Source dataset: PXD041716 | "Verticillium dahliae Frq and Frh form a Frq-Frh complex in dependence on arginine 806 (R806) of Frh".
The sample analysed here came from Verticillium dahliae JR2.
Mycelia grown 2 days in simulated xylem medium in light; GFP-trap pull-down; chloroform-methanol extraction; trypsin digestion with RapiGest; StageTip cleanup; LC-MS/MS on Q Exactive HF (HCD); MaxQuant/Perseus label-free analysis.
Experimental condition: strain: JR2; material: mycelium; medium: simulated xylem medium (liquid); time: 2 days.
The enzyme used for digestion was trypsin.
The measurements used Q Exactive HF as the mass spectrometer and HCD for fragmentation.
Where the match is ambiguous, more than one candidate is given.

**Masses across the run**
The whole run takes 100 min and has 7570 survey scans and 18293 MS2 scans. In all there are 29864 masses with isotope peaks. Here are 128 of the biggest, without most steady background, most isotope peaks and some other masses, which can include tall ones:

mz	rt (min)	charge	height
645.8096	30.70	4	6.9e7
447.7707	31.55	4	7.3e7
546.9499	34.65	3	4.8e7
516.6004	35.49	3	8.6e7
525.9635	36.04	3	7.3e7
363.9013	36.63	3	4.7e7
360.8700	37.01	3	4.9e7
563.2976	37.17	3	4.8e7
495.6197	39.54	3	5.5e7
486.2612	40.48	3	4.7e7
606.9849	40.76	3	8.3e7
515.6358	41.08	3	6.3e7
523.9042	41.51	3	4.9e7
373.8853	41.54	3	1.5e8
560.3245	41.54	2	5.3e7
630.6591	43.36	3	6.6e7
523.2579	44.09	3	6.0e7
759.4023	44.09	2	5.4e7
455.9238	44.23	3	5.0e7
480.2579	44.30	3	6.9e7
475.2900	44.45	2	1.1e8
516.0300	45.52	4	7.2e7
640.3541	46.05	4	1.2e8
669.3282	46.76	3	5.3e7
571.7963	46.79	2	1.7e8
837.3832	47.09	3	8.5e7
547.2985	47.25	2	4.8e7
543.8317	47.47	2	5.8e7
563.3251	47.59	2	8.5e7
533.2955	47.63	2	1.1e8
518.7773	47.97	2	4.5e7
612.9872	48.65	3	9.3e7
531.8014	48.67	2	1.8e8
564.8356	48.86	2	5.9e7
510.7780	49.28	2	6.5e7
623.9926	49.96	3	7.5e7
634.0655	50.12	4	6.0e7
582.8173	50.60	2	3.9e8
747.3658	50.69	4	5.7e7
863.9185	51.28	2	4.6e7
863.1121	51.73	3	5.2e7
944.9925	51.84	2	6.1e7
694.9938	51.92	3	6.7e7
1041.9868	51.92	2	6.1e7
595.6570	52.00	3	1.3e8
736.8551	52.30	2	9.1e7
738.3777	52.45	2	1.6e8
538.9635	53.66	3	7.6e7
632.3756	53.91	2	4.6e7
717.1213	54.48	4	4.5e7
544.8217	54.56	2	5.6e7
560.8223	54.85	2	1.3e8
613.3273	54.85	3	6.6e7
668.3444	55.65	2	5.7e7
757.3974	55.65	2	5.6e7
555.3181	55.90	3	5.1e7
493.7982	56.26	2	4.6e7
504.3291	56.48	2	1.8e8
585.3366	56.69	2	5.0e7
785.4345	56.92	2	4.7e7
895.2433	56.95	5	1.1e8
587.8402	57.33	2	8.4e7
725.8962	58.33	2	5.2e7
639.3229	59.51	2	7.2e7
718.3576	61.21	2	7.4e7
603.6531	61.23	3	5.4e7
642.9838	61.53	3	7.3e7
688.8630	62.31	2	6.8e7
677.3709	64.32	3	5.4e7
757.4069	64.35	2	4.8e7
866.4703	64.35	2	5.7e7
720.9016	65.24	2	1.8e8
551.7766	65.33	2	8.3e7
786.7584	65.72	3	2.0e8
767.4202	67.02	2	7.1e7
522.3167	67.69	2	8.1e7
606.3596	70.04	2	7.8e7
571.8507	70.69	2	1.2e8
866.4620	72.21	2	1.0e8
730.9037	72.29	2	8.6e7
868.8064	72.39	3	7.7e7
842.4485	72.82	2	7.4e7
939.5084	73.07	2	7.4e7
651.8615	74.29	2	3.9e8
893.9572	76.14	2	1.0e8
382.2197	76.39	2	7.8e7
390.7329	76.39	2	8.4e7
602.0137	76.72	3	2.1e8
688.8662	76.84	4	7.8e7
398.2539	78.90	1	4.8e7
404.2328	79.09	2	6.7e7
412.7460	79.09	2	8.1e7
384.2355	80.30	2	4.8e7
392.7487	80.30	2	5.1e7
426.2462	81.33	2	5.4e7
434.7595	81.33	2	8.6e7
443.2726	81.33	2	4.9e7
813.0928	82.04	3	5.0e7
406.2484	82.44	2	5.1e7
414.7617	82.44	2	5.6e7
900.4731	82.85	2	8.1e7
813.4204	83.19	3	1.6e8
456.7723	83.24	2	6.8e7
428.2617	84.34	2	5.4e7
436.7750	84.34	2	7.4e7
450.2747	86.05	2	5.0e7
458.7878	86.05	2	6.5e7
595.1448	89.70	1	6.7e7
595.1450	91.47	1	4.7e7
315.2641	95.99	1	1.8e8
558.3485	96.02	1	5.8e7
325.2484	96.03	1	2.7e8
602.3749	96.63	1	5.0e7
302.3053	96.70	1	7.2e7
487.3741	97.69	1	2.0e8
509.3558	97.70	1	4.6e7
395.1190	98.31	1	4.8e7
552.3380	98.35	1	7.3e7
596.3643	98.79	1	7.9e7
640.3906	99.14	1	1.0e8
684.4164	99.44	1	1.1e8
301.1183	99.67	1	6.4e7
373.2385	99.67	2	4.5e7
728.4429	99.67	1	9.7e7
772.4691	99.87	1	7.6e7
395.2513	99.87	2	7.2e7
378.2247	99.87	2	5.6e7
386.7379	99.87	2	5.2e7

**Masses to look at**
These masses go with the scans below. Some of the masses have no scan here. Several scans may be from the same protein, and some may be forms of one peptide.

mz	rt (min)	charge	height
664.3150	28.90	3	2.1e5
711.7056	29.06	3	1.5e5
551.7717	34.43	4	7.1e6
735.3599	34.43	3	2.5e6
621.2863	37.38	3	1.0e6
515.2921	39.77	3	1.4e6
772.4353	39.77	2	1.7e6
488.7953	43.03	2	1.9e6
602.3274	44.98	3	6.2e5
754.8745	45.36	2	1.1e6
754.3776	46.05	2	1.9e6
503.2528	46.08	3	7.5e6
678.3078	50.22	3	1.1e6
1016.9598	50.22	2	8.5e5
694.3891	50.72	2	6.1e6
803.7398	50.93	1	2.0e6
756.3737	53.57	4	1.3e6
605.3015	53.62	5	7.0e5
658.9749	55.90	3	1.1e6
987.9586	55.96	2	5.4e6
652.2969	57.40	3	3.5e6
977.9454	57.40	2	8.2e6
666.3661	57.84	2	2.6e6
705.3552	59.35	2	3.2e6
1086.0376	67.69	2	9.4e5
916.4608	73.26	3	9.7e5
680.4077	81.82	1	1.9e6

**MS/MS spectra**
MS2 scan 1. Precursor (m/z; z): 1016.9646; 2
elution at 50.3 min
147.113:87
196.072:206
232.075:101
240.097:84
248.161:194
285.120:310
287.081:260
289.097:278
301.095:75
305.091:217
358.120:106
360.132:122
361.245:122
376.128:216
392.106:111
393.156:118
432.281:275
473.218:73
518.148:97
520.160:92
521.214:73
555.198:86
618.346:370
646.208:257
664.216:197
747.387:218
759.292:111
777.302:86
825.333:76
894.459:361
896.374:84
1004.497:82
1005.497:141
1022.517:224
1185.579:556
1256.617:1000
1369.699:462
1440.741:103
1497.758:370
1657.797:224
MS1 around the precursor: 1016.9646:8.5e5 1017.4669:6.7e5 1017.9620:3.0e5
Assignments: 147.113 = y1 | 248.161 = y2 | 361.245 = y3 | 432.281 = y4 | 618.346 = y6 | 747.387 = y7 | 894.459 = y8 | 1022.517 = y9 | 1185.579 = y10 | 1256.617 = y11 | 1369.699 = y12 | 1440.741 = y13 | 1497.758 = y14 | 1657.797 = y15 | 305.091 = b3 | 376.128 = b4 | 664.216 = b7 | 777.302 = b8 | 1004.497 = y9-H2O | 1005.497 = y9-NH3 | 287.081 = b3-H2O | 358.120 = b4-H2O | 518.148 = b5-H2O | 646.208 = b7-H2O | 759.292 = b8-H2O | 232.075 = int C(cam)A | 289.097 = int AC(cam)G | 360.132 = int AC(cam)GA | 392.106 = int C(cam)AC(cam)
Putative peptide: GSC(cam)AC(cam)GAIAYQFEGEALTK
Certainty: secure, 99%

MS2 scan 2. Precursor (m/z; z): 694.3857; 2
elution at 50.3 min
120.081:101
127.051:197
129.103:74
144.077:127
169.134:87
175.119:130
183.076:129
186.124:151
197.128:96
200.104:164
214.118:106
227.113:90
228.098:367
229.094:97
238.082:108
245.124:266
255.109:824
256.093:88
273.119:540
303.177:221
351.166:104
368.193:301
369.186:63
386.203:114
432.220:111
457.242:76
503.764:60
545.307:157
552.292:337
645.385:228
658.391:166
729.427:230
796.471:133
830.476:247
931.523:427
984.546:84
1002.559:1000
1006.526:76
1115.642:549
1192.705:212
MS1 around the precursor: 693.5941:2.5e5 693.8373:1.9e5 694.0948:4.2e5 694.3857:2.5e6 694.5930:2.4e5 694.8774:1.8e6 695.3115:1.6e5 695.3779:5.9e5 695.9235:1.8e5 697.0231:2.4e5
Assignments: 175.119 = y1 | 303.177 = y3 | 432.220 = y4 | 545.307 = y5 | 658.391 = y6 | 729.427 = y7 | 830.476 = y8 | 931.523 = y9 | 1002.559 = y10 | 1115.642 = y11 | 273.119 = b2 | 386.203 = b3 | 457.242 = b4 | 984.546 = y10-H2O | 255.109 = b2-H2O | 256.093 = b2-NH3 | 368.193 = b3-H2O | 144.077 = a1 | 245.124 = a2
Putative peptide: (cam)-NTIATTAILEAGR
Certainty: favoured, 70%

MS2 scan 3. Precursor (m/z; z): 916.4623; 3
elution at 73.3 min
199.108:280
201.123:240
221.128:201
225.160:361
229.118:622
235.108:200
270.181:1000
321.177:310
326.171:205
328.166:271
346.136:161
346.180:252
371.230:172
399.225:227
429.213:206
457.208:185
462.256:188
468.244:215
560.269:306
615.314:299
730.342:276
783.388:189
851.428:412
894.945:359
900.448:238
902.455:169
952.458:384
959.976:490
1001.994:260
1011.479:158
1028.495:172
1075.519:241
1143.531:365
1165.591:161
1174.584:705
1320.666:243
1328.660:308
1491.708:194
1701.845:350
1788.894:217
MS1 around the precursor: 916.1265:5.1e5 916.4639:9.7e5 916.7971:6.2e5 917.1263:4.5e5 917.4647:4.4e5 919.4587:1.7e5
Assignments: 321.177 = y3 | 468.244 = y4 | 615.314 = y5 | 730.342 = y6 | 900.448 = y8 | 1143.531 = y10 | 270.181 = b3 | 399.225 = b4 | 1011.479 = y9-NH3 | 1701.845 = b15-H2O | 851.428 = b15-H2O(2+) | 371.230 = a4 | 326.171 = int VEP | 328.166 = int PTF-H2O | 346.180 = int PTF | 560.269 = int PTFVD
Putative peptide: GIVEPTFVDSPLYK(cm)DQGIDFFSSK
Certainty: outside chance, 35%

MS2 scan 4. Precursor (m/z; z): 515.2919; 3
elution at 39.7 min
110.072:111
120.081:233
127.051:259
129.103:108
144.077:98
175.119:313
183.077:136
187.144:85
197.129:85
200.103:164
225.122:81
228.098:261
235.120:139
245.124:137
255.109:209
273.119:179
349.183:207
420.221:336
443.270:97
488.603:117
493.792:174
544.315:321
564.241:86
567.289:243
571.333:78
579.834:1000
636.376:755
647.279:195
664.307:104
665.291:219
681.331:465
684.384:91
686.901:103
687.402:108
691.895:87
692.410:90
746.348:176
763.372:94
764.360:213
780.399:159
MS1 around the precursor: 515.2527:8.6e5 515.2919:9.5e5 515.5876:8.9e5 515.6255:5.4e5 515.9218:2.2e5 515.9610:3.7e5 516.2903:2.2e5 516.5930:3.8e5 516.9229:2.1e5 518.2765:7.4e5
Assignments: 175.119 = y1 | 443.270 = y8(2+) | 493.792 = y9(2+) | 544.315 = y10(2+) | 579.834 = y11(2+) | 636.376 = y12(2+) | 686.901 = y13(2+) | 273.119 = b2 | 684.384 = y6-NH3 | 255.109 = b2-H2O | 144.077 = a1 | 245.124 = a2 | 687.402 = y13(2+) 13C
Putative peptide: (cam)-NTIATTAILEAGRR
Certainty: probable, 85%

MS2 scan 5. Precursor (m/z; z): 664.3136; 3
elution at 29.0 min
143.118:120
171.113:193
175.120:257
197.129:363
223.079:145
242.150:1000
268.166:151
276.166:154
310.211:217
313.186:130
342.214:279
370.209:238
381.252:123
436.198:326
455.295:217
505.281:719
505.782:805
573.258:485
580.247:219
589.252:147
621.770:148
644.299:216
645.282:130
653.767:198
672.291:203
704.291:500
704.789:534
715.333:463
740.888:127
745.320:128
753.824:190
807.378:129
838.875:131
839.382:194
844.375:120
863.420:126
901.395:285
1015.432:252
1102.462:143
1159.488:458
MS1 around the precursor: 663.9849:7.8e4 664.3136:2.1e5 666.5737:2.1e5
Assignments: 175.120 = y1 | 276.166 = y2 | 436.198 = y3 | 573.258 = y4 | 644.299 = y5 | 715.333 = y6 | 844.375 = y7 | 901.395 = y8 | 1015.432 = y9 | 1102.462 = y10 | 1159.488 = y11 | 580.247 = y11(2+) | 653.767 = y12(2+) | 704.291 = y13(2+) | 753.824 = y14(2+) | 838.875 = y16(2+) | 242.150 = b3 | 313.186 = b4 | 370.209 = b5 | 621.770 = y12-CH4SO(2+) | 672.291 = y13-CH4SO(2+) | 745.320 = y14-NH3(2+) | 342.214 = a5 | 143.118 = int GL-CO | 171.113 = int GL | 704.789 = y13(2+) 13C | 839.382 = y16(2+) 13C
Putative peptide: AGLAGLVTM(ox)GSNGEAAHC(cam)TR isolated at M+2
Certainty: secure, 99%

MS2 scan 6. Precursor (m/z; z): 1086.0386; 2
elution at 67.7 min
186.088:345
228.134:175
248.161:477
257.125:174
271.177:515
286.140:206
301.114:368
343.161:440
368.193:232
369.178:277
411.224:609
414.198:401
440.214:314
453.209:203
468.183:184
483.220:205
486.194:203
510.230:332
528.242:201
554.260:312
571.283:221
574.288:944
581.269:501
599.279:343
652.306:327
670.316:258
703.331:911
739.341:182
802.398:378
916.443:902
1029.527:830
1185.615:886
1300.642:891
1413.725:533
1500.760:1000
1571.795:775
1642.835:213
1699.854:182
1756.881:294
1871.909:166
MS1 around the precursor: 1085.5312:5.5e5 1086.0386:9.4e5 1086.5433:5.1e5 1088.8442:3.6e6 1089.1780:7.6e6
Assignments: 248.161 = y2 | 411.224 = y3 | 574.288 = y4 | 703.331 = y5 | 802.398 = y6 | 916.443 = y7 | 1029.527 = y8 | 1185.615 = y10 | 1300.642 = y11 | 1413.725 = y12 | 1500.760 = y13 | 1571.795 = y14 | 1642.835 = y15 | 1699.854 = y16 | 1756.881 = y17 | 1871.909 = y18 | 186.088 = b3 | 414.198 = b5 | 528.242 = b7 | 599.279 = b8 | 670.316 = b9 | 453.209 = b6-H2O | 510.230 = b7-H2O | 581.269 = b8-H2O | 652.306 = b9-H2O | 739.341 = b10-H2O | 571.283 = a8 | 228.134 = int IN | 257.125 = int GGAA | 286.140 = int GLD | 301.114 = int DGGA | 343.161 = int NVE
Putative peptide: AGGLDGGAASLDGVINVEYYTK isolated at M+1
Certainty: secure, 99%

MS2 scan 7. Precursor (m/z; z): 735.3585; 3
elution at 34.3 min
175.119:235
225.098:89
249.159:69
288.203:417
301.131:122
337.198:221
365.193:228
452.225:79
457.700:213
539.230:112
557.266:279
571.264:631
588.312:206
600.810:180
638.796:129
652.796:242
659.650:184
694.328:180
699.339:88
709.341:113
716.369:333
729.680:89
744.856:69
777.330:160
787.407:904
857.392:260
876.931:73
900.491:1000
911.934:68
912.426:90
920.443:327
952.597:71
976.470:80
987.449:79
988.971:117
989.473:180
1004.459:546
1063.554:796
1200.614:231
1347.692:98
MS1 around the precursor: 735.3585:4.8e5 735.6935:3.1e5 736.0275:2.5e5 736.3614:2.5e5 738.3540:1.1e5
Assignments: 175.119 = y1 | 288.203 = y2 | 588.312 = y5 | 716.369 = y6 | 787.407 = y7 | 900.491 = y8 | 1063.554 = y9 | 1200.614 = y10 | 600.810 = y10(2+) | 1347.692 = y11 | 876.931 = y14(2+) | 920.443 = y15(2+) | 988.971 = y16(2+) | 659.650 = y16(3+) | 365.193 = b4 | 452.225 = b5 | 694.328 = b7 | 857.392 = b8 | 1004.459 = b9 | 571.264 = b10(2+) | 652.796 = b11(2+) | 709.341 = b12(2+) | 744.856 = b13(2+) | 699.339 = y6-NH3 | 911.934 = y15-NH3(2+) | 337.198 = a4 | 976.470 = a9 | 729.680 = parent-NH3(3+) | 225.098 = int HS | 301.131 = int HY | 989.473 = y16(2+) 13C
Putative peptide: AGVHSNQYFHYLAQNGEIR
Certainty: secure, 99%

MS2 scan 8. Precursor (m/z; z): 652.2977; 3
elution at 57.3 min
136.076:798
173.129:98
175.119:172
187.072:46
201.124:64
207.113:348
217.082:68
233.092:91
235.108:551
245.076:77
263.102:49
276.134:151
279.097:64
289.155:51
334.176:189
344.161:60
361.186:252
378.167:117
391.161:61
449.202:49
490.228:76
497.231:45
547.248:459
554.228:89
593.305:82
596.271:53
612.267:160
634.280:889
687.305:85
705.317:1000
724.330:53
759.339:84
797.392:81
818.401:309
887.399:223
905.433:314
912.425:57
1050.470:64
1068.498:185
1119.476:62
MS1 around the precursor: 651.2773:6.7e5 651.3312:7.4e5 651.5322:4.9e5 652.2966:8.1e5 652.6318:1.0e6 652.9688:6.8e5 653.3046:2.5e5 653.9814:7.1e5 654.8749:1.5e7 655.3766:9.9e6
Assignments: 175.119 = y1 | 361.186 = y3 | 490.228 = y4 | 547.248 = y5 | 634.280 = y6 | 705.317 = y7 | 818.401 = y8 | 905.433 = y9 | 1068.498 = y10 | 235.108 = b2 | 334.176 = b3 | 612.267 = b5 | 759.339 = b6 | 887.399 = b7 | 687.305 = y7-H2O | 1119.476 = b9-H2O | 207.113 = a2 | 173.129 = int SL-CO | 187.072 = int GE | 201.124 = int SL | 263.102 = int DF | 276.134 = int FQ | 279.097 = int YD | 378.167 = int VYD | 391.161 = int DFQ | 449.202 = int AVYD | 554.228 = int YDFQ | 136.076 = imm(Y)
Putative peptide: YAVYDFQYSLASGEGER
Certainty: secure, 99%

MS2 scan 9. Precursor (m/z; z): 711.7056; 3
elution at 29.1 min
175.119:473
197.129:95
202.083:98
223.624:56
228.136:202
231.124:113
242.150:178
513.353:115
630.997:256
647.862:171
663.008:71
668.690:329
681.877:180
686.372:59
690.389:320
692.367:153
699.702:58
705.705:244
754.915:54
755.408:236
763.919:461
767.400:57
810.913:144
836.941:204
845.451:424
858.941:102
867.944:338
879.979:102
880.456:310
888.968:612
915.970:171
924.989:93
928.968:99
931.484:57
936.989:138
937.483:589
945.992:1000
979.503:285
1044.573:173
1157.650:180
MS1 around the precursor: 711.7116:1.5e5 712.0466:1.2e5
Assignments: 175.119 = y1 | 513.353 = y4 | 690.389 = y12(2+) | 763.919 = y13(2+) | 845.451 = y14(2+) | 888.968 = y15(2+) | 945.992 = y16(2+) | 630.997 = y16(3+) | 668.690 = y17(3+) | 692.367 = y18(3+) | 242.150 = b3 | 979.503 = b18(2+) | 681.877 = y12-NH3(2+) | 755.408 = y13-NH3(2+) | 836.941 = y14-NH3(2+) | 880.456 = y15-NH3(2+) | 936.989 = y16-H2O(2+) | 937.483 = y16-NH3(2+) | 705.705 = parent-NH3(3+) | 202.083 = int NS | 228.136 = int IN
Putative peptide: GAINSYFGYGGYGRRPLKR isolated at M+1
Certainty: probable, 85%
Could also be: GAIN(deam)SYFGYGGYGRRPLKR - outside chance, 5%
A deamidated peptide is hard to tell from a heavier isotope of the unmodified one.

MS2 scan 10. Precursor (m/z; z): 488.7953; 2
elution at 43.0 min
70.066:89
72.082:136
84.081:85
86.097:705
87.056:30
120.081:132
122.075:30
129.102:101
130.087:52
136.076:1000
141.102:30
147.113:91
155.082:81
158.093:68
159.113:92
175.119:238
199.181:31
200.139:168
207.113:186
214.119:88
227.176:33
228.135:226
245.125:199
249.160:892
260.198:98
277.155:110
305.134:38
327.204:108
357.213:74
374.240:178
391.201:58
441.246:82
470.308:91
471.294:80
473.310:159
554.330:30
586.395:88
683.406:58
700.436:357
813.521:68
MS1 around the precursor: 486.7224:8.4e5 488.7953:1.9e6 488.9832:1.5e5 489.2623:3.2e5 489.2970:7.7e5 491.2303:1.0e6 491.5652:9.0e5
Assignments: 147.113 = y1 | 260.198 = y2 | 374.240 = y3 | 473.310 = y4 | 586.395 = y5 | 700.436 = y6 | 813.521 = y7 | 277.155 = b2 | 391.201 = b3 | 129.102 = y1-H2O | 130.087 = y1-NH3 | 357.213 = y3-NH3 | 683.406 = y6-NH3 | 249.160 = a2 | 200.139 = int IN-CO | 214.119 = int VN | 228.135 = int IN | 327.204 = int NIV | 441.246 = int NIVN | 72.082 = imm(V) | 84.081 = imm(K-NH3) | 86.097 = imm(L/I) | 87.056 = imm(N) | 136.076 = imm(Y)
Putative peptide: YINIVNLK
Certainty: secure, 99%

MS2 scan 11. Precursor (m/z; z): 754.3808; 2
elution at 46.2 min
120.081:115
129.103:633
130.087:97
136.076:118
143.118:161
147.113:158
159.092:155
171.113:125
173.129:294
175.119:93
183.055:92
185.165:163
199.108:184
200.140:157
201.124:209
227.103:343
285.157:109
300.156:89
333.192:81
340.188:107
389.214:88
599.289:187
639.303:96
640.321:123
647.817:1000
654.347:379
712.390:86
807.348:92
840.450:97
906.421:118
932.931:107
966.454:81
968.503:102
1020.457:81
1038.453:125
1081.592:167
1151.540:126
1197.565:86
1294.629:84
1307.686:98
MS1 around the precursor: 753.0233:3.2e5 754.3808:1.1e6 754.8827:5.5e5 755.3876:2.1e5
Assignments: 147.113 = y1 | 333.192 = y2 | 1038.453 = y8 | 1151.540 = y9 | 640.321 = y10(2+) | 129.103 = y1-H2O | 130.087 = y1-NH3 | 340.188 = b3-NH3 | 201.124 = a2 | 120.081 = imm(F) | 159.092 = imm(W)
Putative peptide: DIKIEEENGFWK
Certainty: probable, 90%
Likely interfering peptide: SIPELQQSLTTYK (2+, m/z 754.41): 712.390 = y6 | 840.450 = y7 | 968.503 = y8 | 1081.592 = y9 | 1307.686 = y11

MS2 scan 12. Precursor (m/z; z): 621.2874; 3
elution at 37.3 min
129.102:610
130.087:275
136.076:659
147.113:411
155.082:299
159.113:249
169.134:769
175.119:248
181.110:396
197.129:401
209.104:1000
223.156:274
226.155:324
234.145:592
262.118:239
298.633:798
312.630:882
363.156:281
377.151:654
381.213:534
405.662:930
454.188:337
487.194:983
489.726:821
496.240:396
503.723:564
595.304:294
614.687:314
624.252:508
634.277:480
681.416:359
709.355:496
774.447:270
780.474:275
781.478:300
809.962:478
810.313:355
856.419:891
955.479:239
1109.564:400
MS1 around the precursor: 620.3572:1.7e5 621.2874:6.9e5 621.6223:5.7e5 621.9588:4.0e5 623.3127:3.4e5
Assignments: 147.113 = y1 | 234.145 = y2 | 381.213 = y3 | 496.240 = y4 | 595.304 = y5 | 709.355 = y6 | 856.419 = y7 | 1109.564 = y10 | 209.104 = b2 | 487.194 = b4 | 624.252 = b5 | 312.630 = b5(2+) | 377.151 = b6(2+) | 810.313 = b7 | 405.662 = b7(2+) | 454.188 = b8(2+) | 503.723 = b9(2+) | 634.277 = b11(2+) | 129.102 = y1-H2O | 130.087 = y1-NH3 | 181.110 = a2 | 155.082 = int GP | 169.134 = int PV-CO | 197.129 = int PV | 262.118 = int FN | 136.076 = imm(Y)
Putative peptide: HAYDHEGPVFNVDFSK
Certainty: secure, 99%

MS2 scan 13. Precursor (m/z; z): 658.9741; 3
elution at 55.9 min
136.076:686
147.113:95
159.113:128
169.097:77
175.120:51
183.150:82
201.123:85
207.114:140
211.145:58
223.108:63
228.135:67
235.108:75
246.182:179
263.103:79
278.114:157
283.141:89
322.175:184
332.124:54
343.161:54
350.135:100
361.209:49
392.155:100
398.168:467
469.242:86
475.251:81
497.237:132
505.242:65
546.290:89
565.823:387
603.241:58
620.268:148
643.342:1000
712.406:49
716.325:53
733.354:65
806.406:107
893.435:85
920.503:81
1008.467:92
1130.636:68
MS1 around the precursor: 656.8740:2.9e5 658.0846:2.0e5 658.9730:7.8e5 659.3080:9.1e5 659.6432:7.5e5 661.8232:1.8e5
Assignments: 147.113 = y1 | 246.182 = y2 | 361.209 = y3 | 475.251 = y4 | 546.290 = y5 | 643.342 = y6 | 322.175 = y6(2+) | 806.406 = y7 | 893.435 = y8 | 1008.467 = y9 | 278.114 = b2 | 392.155 = b3 | 505.242 = b4 | 620.268 = b5 | 733.354 = b6 | 603.241 = b5-NH3 | 716.325 = b6-NH3 | 169.097 = int PA | 201.123 = int IS | 207.114 = int SF-CO | 228.135 = int NL | 235.108 = int SF | 263.103 = int FD | 283.141 = int PAN | 332.124 = int SFD-H2O | 343.161 = int NLD | 350.135 = int SFD | 398.168 = int PAND | 497.237 = int PANDV | 136.076 = imm(Y)
Putative peptide: YNNLDISFDSYPANDVK
Certainty: secure, 99%

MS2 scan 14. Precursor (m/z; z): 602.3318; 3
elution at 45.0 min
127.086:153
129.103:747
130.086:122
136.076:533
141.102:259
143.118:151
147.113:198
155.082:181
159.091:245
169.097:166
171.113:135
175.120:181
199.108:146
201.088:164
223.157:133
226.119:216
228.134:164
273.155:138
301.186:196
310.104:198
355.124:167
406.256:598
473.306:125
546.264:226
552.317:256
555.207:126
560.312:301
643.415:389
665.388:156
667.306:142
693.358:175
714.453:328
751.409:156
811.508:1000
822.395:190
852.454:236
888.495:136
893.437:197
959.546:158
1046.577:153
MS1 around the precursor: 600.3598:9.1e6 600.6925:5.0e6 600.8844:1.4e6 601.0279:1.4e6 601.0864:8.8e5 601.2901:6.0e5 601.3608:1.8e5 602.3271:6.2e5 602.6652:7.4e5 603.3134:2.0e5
Assignments: 147.113 = y1 | 473.306 = y5 | 643.415 = y7 | 714.453 = y8 | 811.508 = y9 | 406.256 = y9(2+) | 273.155 = b2 | 693.358 = b6 | 822.395 = b7 | 893.437 = b8 | 129.103 = y1-H2O | 130.086 = y1-NH3 | 228.134 = b4-H2O(2+) | 141.102 = int PA-CO | 143.118 = int GL-CO | 169.097 = int PA | 171.113 = int GL | 199.108 = int TP | 201.088 = int EA | 226.119 = int PAG | 136.076 = imm(Y)
Putative peptide: (cam)-SKVTGYEATPAGLAAALK
Certainty: uncertain, 50%
Could also be: SK(cam)VTGYEATPAGLAAALK - outside chance, 20%
Too few site-determining ions to place the modification firmly.

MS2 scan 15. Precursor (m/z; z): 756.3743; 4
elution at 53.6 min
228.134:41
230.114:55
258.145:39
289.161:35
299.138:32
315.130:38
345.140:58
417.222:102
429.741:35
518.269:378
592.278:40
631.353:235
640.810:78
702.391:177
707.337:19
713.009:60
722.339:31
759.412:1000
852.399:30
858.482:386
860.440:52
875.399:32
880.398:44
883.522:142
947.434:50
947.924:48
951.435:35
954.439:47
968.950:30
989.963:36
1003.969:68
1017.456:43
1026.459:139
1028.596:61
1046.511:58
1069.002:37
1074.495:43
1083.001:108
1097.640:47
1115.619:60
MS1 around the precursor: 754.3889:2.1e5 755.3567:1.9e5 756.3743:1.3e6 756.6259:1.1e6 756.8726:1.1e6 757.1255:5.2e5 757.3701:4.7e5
Assignments: 289.161 = y2 | 417.222 = y3 | 518.269 = y4 | 631.353 = y5 | 702.391 = y6 | 759.412 = y7 | 858.482 = y8 | 429.741 = y8(2+) | 1028.596 = y10 | 1115.619 = y11 | 230.114 = b3 | 345.140 = b4 | 880.398 = b9 | 951.435 = b10 | 954.439 = b19(2+) | 1026.459 = b21(2+) | 1083.001 = b22(2+) | 722.339 = b22(3+) | 1017.456 = b21-H2O(2+) | 1074.495 = b22-NH3(2+) | 852.399 = a9 | 228.134 = int VGA | 258.145 = int SGI | 315.130 = int ADQ
Putative peptide: SAADQAAQHAGSHGDKDLFSGIVGALTQNR
Certainty: probable, 90%

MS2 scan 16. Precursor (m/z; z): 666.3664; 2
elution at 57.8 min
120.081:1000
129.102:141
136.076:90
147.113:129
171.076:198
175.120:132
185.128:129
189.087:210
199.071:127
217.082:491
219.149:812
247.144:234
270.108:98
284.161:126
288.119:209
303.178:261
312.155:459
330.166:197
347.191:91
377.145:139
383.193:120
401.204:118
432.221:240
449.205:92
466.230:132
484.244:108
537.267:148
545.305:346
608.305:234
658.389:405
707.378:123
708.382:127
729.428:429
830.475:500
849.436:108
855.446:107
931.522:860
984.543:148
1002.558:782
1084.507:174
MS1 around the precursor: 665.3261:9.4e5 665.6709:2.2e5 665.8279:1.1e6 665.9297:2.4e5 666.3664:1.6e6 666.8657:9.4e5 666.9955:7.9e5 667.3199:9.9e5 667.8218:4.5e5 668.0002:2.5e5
Assignments: 175.120 = y1 | 303.178 = y3 | 432.221 = y4 | 545.305 = y5 | 658.389 = y6 | 729.428 = y7 | 830.475 = y8 | 931.522 = y9 | 1002.558 = y10 | 217.082 = b2 | 330.166 = b3 | 401.204 = b4 | 984.543 = y10-H2O | 199.071 = b2-H2O | 312.155 = b3-H2O | 383.193 = b4-H2O | 484.244 = b5-H2O | 189.087 = a2 | 185.128 = int IA
Putative peptide: N(deam)TIATTAILEAGR
Certainty: secure, 98%

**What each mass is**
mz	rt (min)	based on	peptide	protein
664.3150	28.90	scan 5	AGLAGLVTM(ox)GSNGEAAHC(cam)TR isolated at M+2	Dihydrodipicolinate synthase (A0A2J8C0U8)
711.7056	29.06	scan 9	GAINSYFGYGGYGRRPLKR isolated at M+1	Dihydrodipicolinate synthase (A0A2J8C0U8)
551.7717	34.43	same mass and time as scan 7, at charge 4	AGVHSNQYFHYLAQNGEIR	Gfo/Idh/MocA-like oxidoreductase N-terminal domain-containing protein (A0A2J8C1F0)
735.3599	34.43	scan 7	AGVHSNQYFHYLAQNGEIR	Gfo/Idh/MocA-like oxidoreductase N-terminal domain-containing protein (A0A2J8C1F0)
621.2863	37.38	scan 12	HAYDHEGPVFNVDFSK	Uncharacterized protein (A0A2J8C7J3)
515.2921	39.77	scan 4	(cam)-NTIATTAILEAGRR	Gfo/Idh/MocA-like oxidoreductase N-terminal domain-containing protein (A0A2J8C1F0)
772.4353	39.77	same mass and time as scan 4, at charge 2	(cam)-NTIATTAILEAGRR	Gfo/Idh/MocA-like oxidoreductase N-terminal domain-containing protein (A0A2J8C1F0)
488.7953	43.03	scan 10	YINIVNLK	Uncharacterized protein (A0A2J8C7J3)
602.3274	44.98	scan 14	(cam)-SKVTGYEATPAGLAAALK (only a guess)	Malate dehydrogenase (A0A2J8CJ05), if the peptide is right
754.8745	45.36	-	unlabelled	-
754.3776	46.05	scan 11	DIKIEEENGFWK	Gfo/Idh/MocA-like oxidoreductase N-terminal domain-containing protein (A0A2J8C1F0)
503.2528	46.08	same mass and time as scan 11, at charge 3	DIKIEEENGFWK	Gfo/Idh/MocA-like oxidoreductase N-terminal domain-containing protein (A0A2J8C1F0)
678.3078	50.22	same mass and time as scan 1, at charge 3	GSC(cam)AC(cam)GAIAYQFEGEALTK	CENP-V/GFA domain-containing protein (A0A444S5B4)
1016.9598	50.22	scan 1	GSC(cam)AC(cam)GAIAYQFEGEALTK	CENP-V/GFA domain-containing protein (A0A444S5B4)
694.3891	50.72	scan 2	(cam)-NTIATTAILEAGR (uncertain)	Gfo/Idh/MocA-like oxidoreductase N-terminal domain-containing protein (A0A2J8C1F0), if the peptide is right
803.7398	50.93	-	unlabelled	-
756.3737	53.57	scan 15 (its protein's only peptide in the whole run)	SAADQAAQHAGSHGDKDLFSGIVGALTQNR	DUF7721 domain-containing protein (A0A444S841) (rests on one peptide)
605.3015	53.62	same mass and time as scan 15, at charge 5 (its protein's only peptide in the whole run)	SAADQAAQHAGSHGDKDLFSGIVGALTQNR	DUF7721 domain-containing protein (A0A444S841) (rests on one peptide)
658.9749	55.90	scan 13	YNNLDISFDSYPANDVK	Gfo/Idh/MocA-like oxidoreductase N-terminal domain-containing protein (A0A2J8C1F0)
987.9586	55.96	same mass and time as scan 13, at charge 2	YNNLDISFDSYPANDVK	Gfo/Idh/MocA-like oxidoreductase N-terminal domain-containing protein (A0A2J8C1F0)
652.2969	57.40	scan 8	YAVYDFQYSLASGEGER	Cofilin (A0A444S5C8)
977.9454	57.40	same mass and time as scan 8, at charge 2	YAVYDFQYSLASGEGER	Cofilin (A0A444S5C8)
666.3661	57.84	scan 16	N(deam)TIATTAILEAGR	Gfo/Idh/MocA-like oxidoreductase N-terminal domain-containing protein (A0A2J8C1F0)
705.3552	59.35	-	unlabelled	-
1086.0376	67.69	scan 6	AGGLDGGAASLDGVINVEYYTK isolated at M+1	CENP-V/GFA domain-containing protein (A0A444S5B4)
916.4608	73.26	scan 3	GIVEPTFVDSPLYK(cm)DQGIDFFSSK (only a guess)	Malate dehydrogenase (A0A2J8CJ05), if the peptide is right
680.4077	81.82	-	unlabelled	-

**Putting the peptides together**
- Scans 1 and 6: 2 peptides of CENP-V/GFA domain-containing protein (VDGE_08872, A0A444S5B4). These scans cover residues 11-29 and 103-124 of its 143 residues.
- Scans 4, 7, 11, 13 and 16: 5 peptides of Gfo/Idh/MocA-like oxidoreductase N-terminal domain-containing protein (BJF96_g6071, A0A2J8C1F0). These scans cover residues 75-91, 289-307, 384-397 and 404-415 of its 417 residues. Scan 2 may belong here too.
- Scans 5 and 9: 2 peptides of Dihydrodipicolinate synthase (BJF96_g6072, A0A2J8C0U8). These scans cover residues 50-69 and 284-302 of its 325 residues.
- Scans 10 and 12: 2 peptides of Uncharacterized protein (BJF96_g3847, A0A2J8C7J3). These scans cover residues 74-89 and 184-191 of its 358 residues.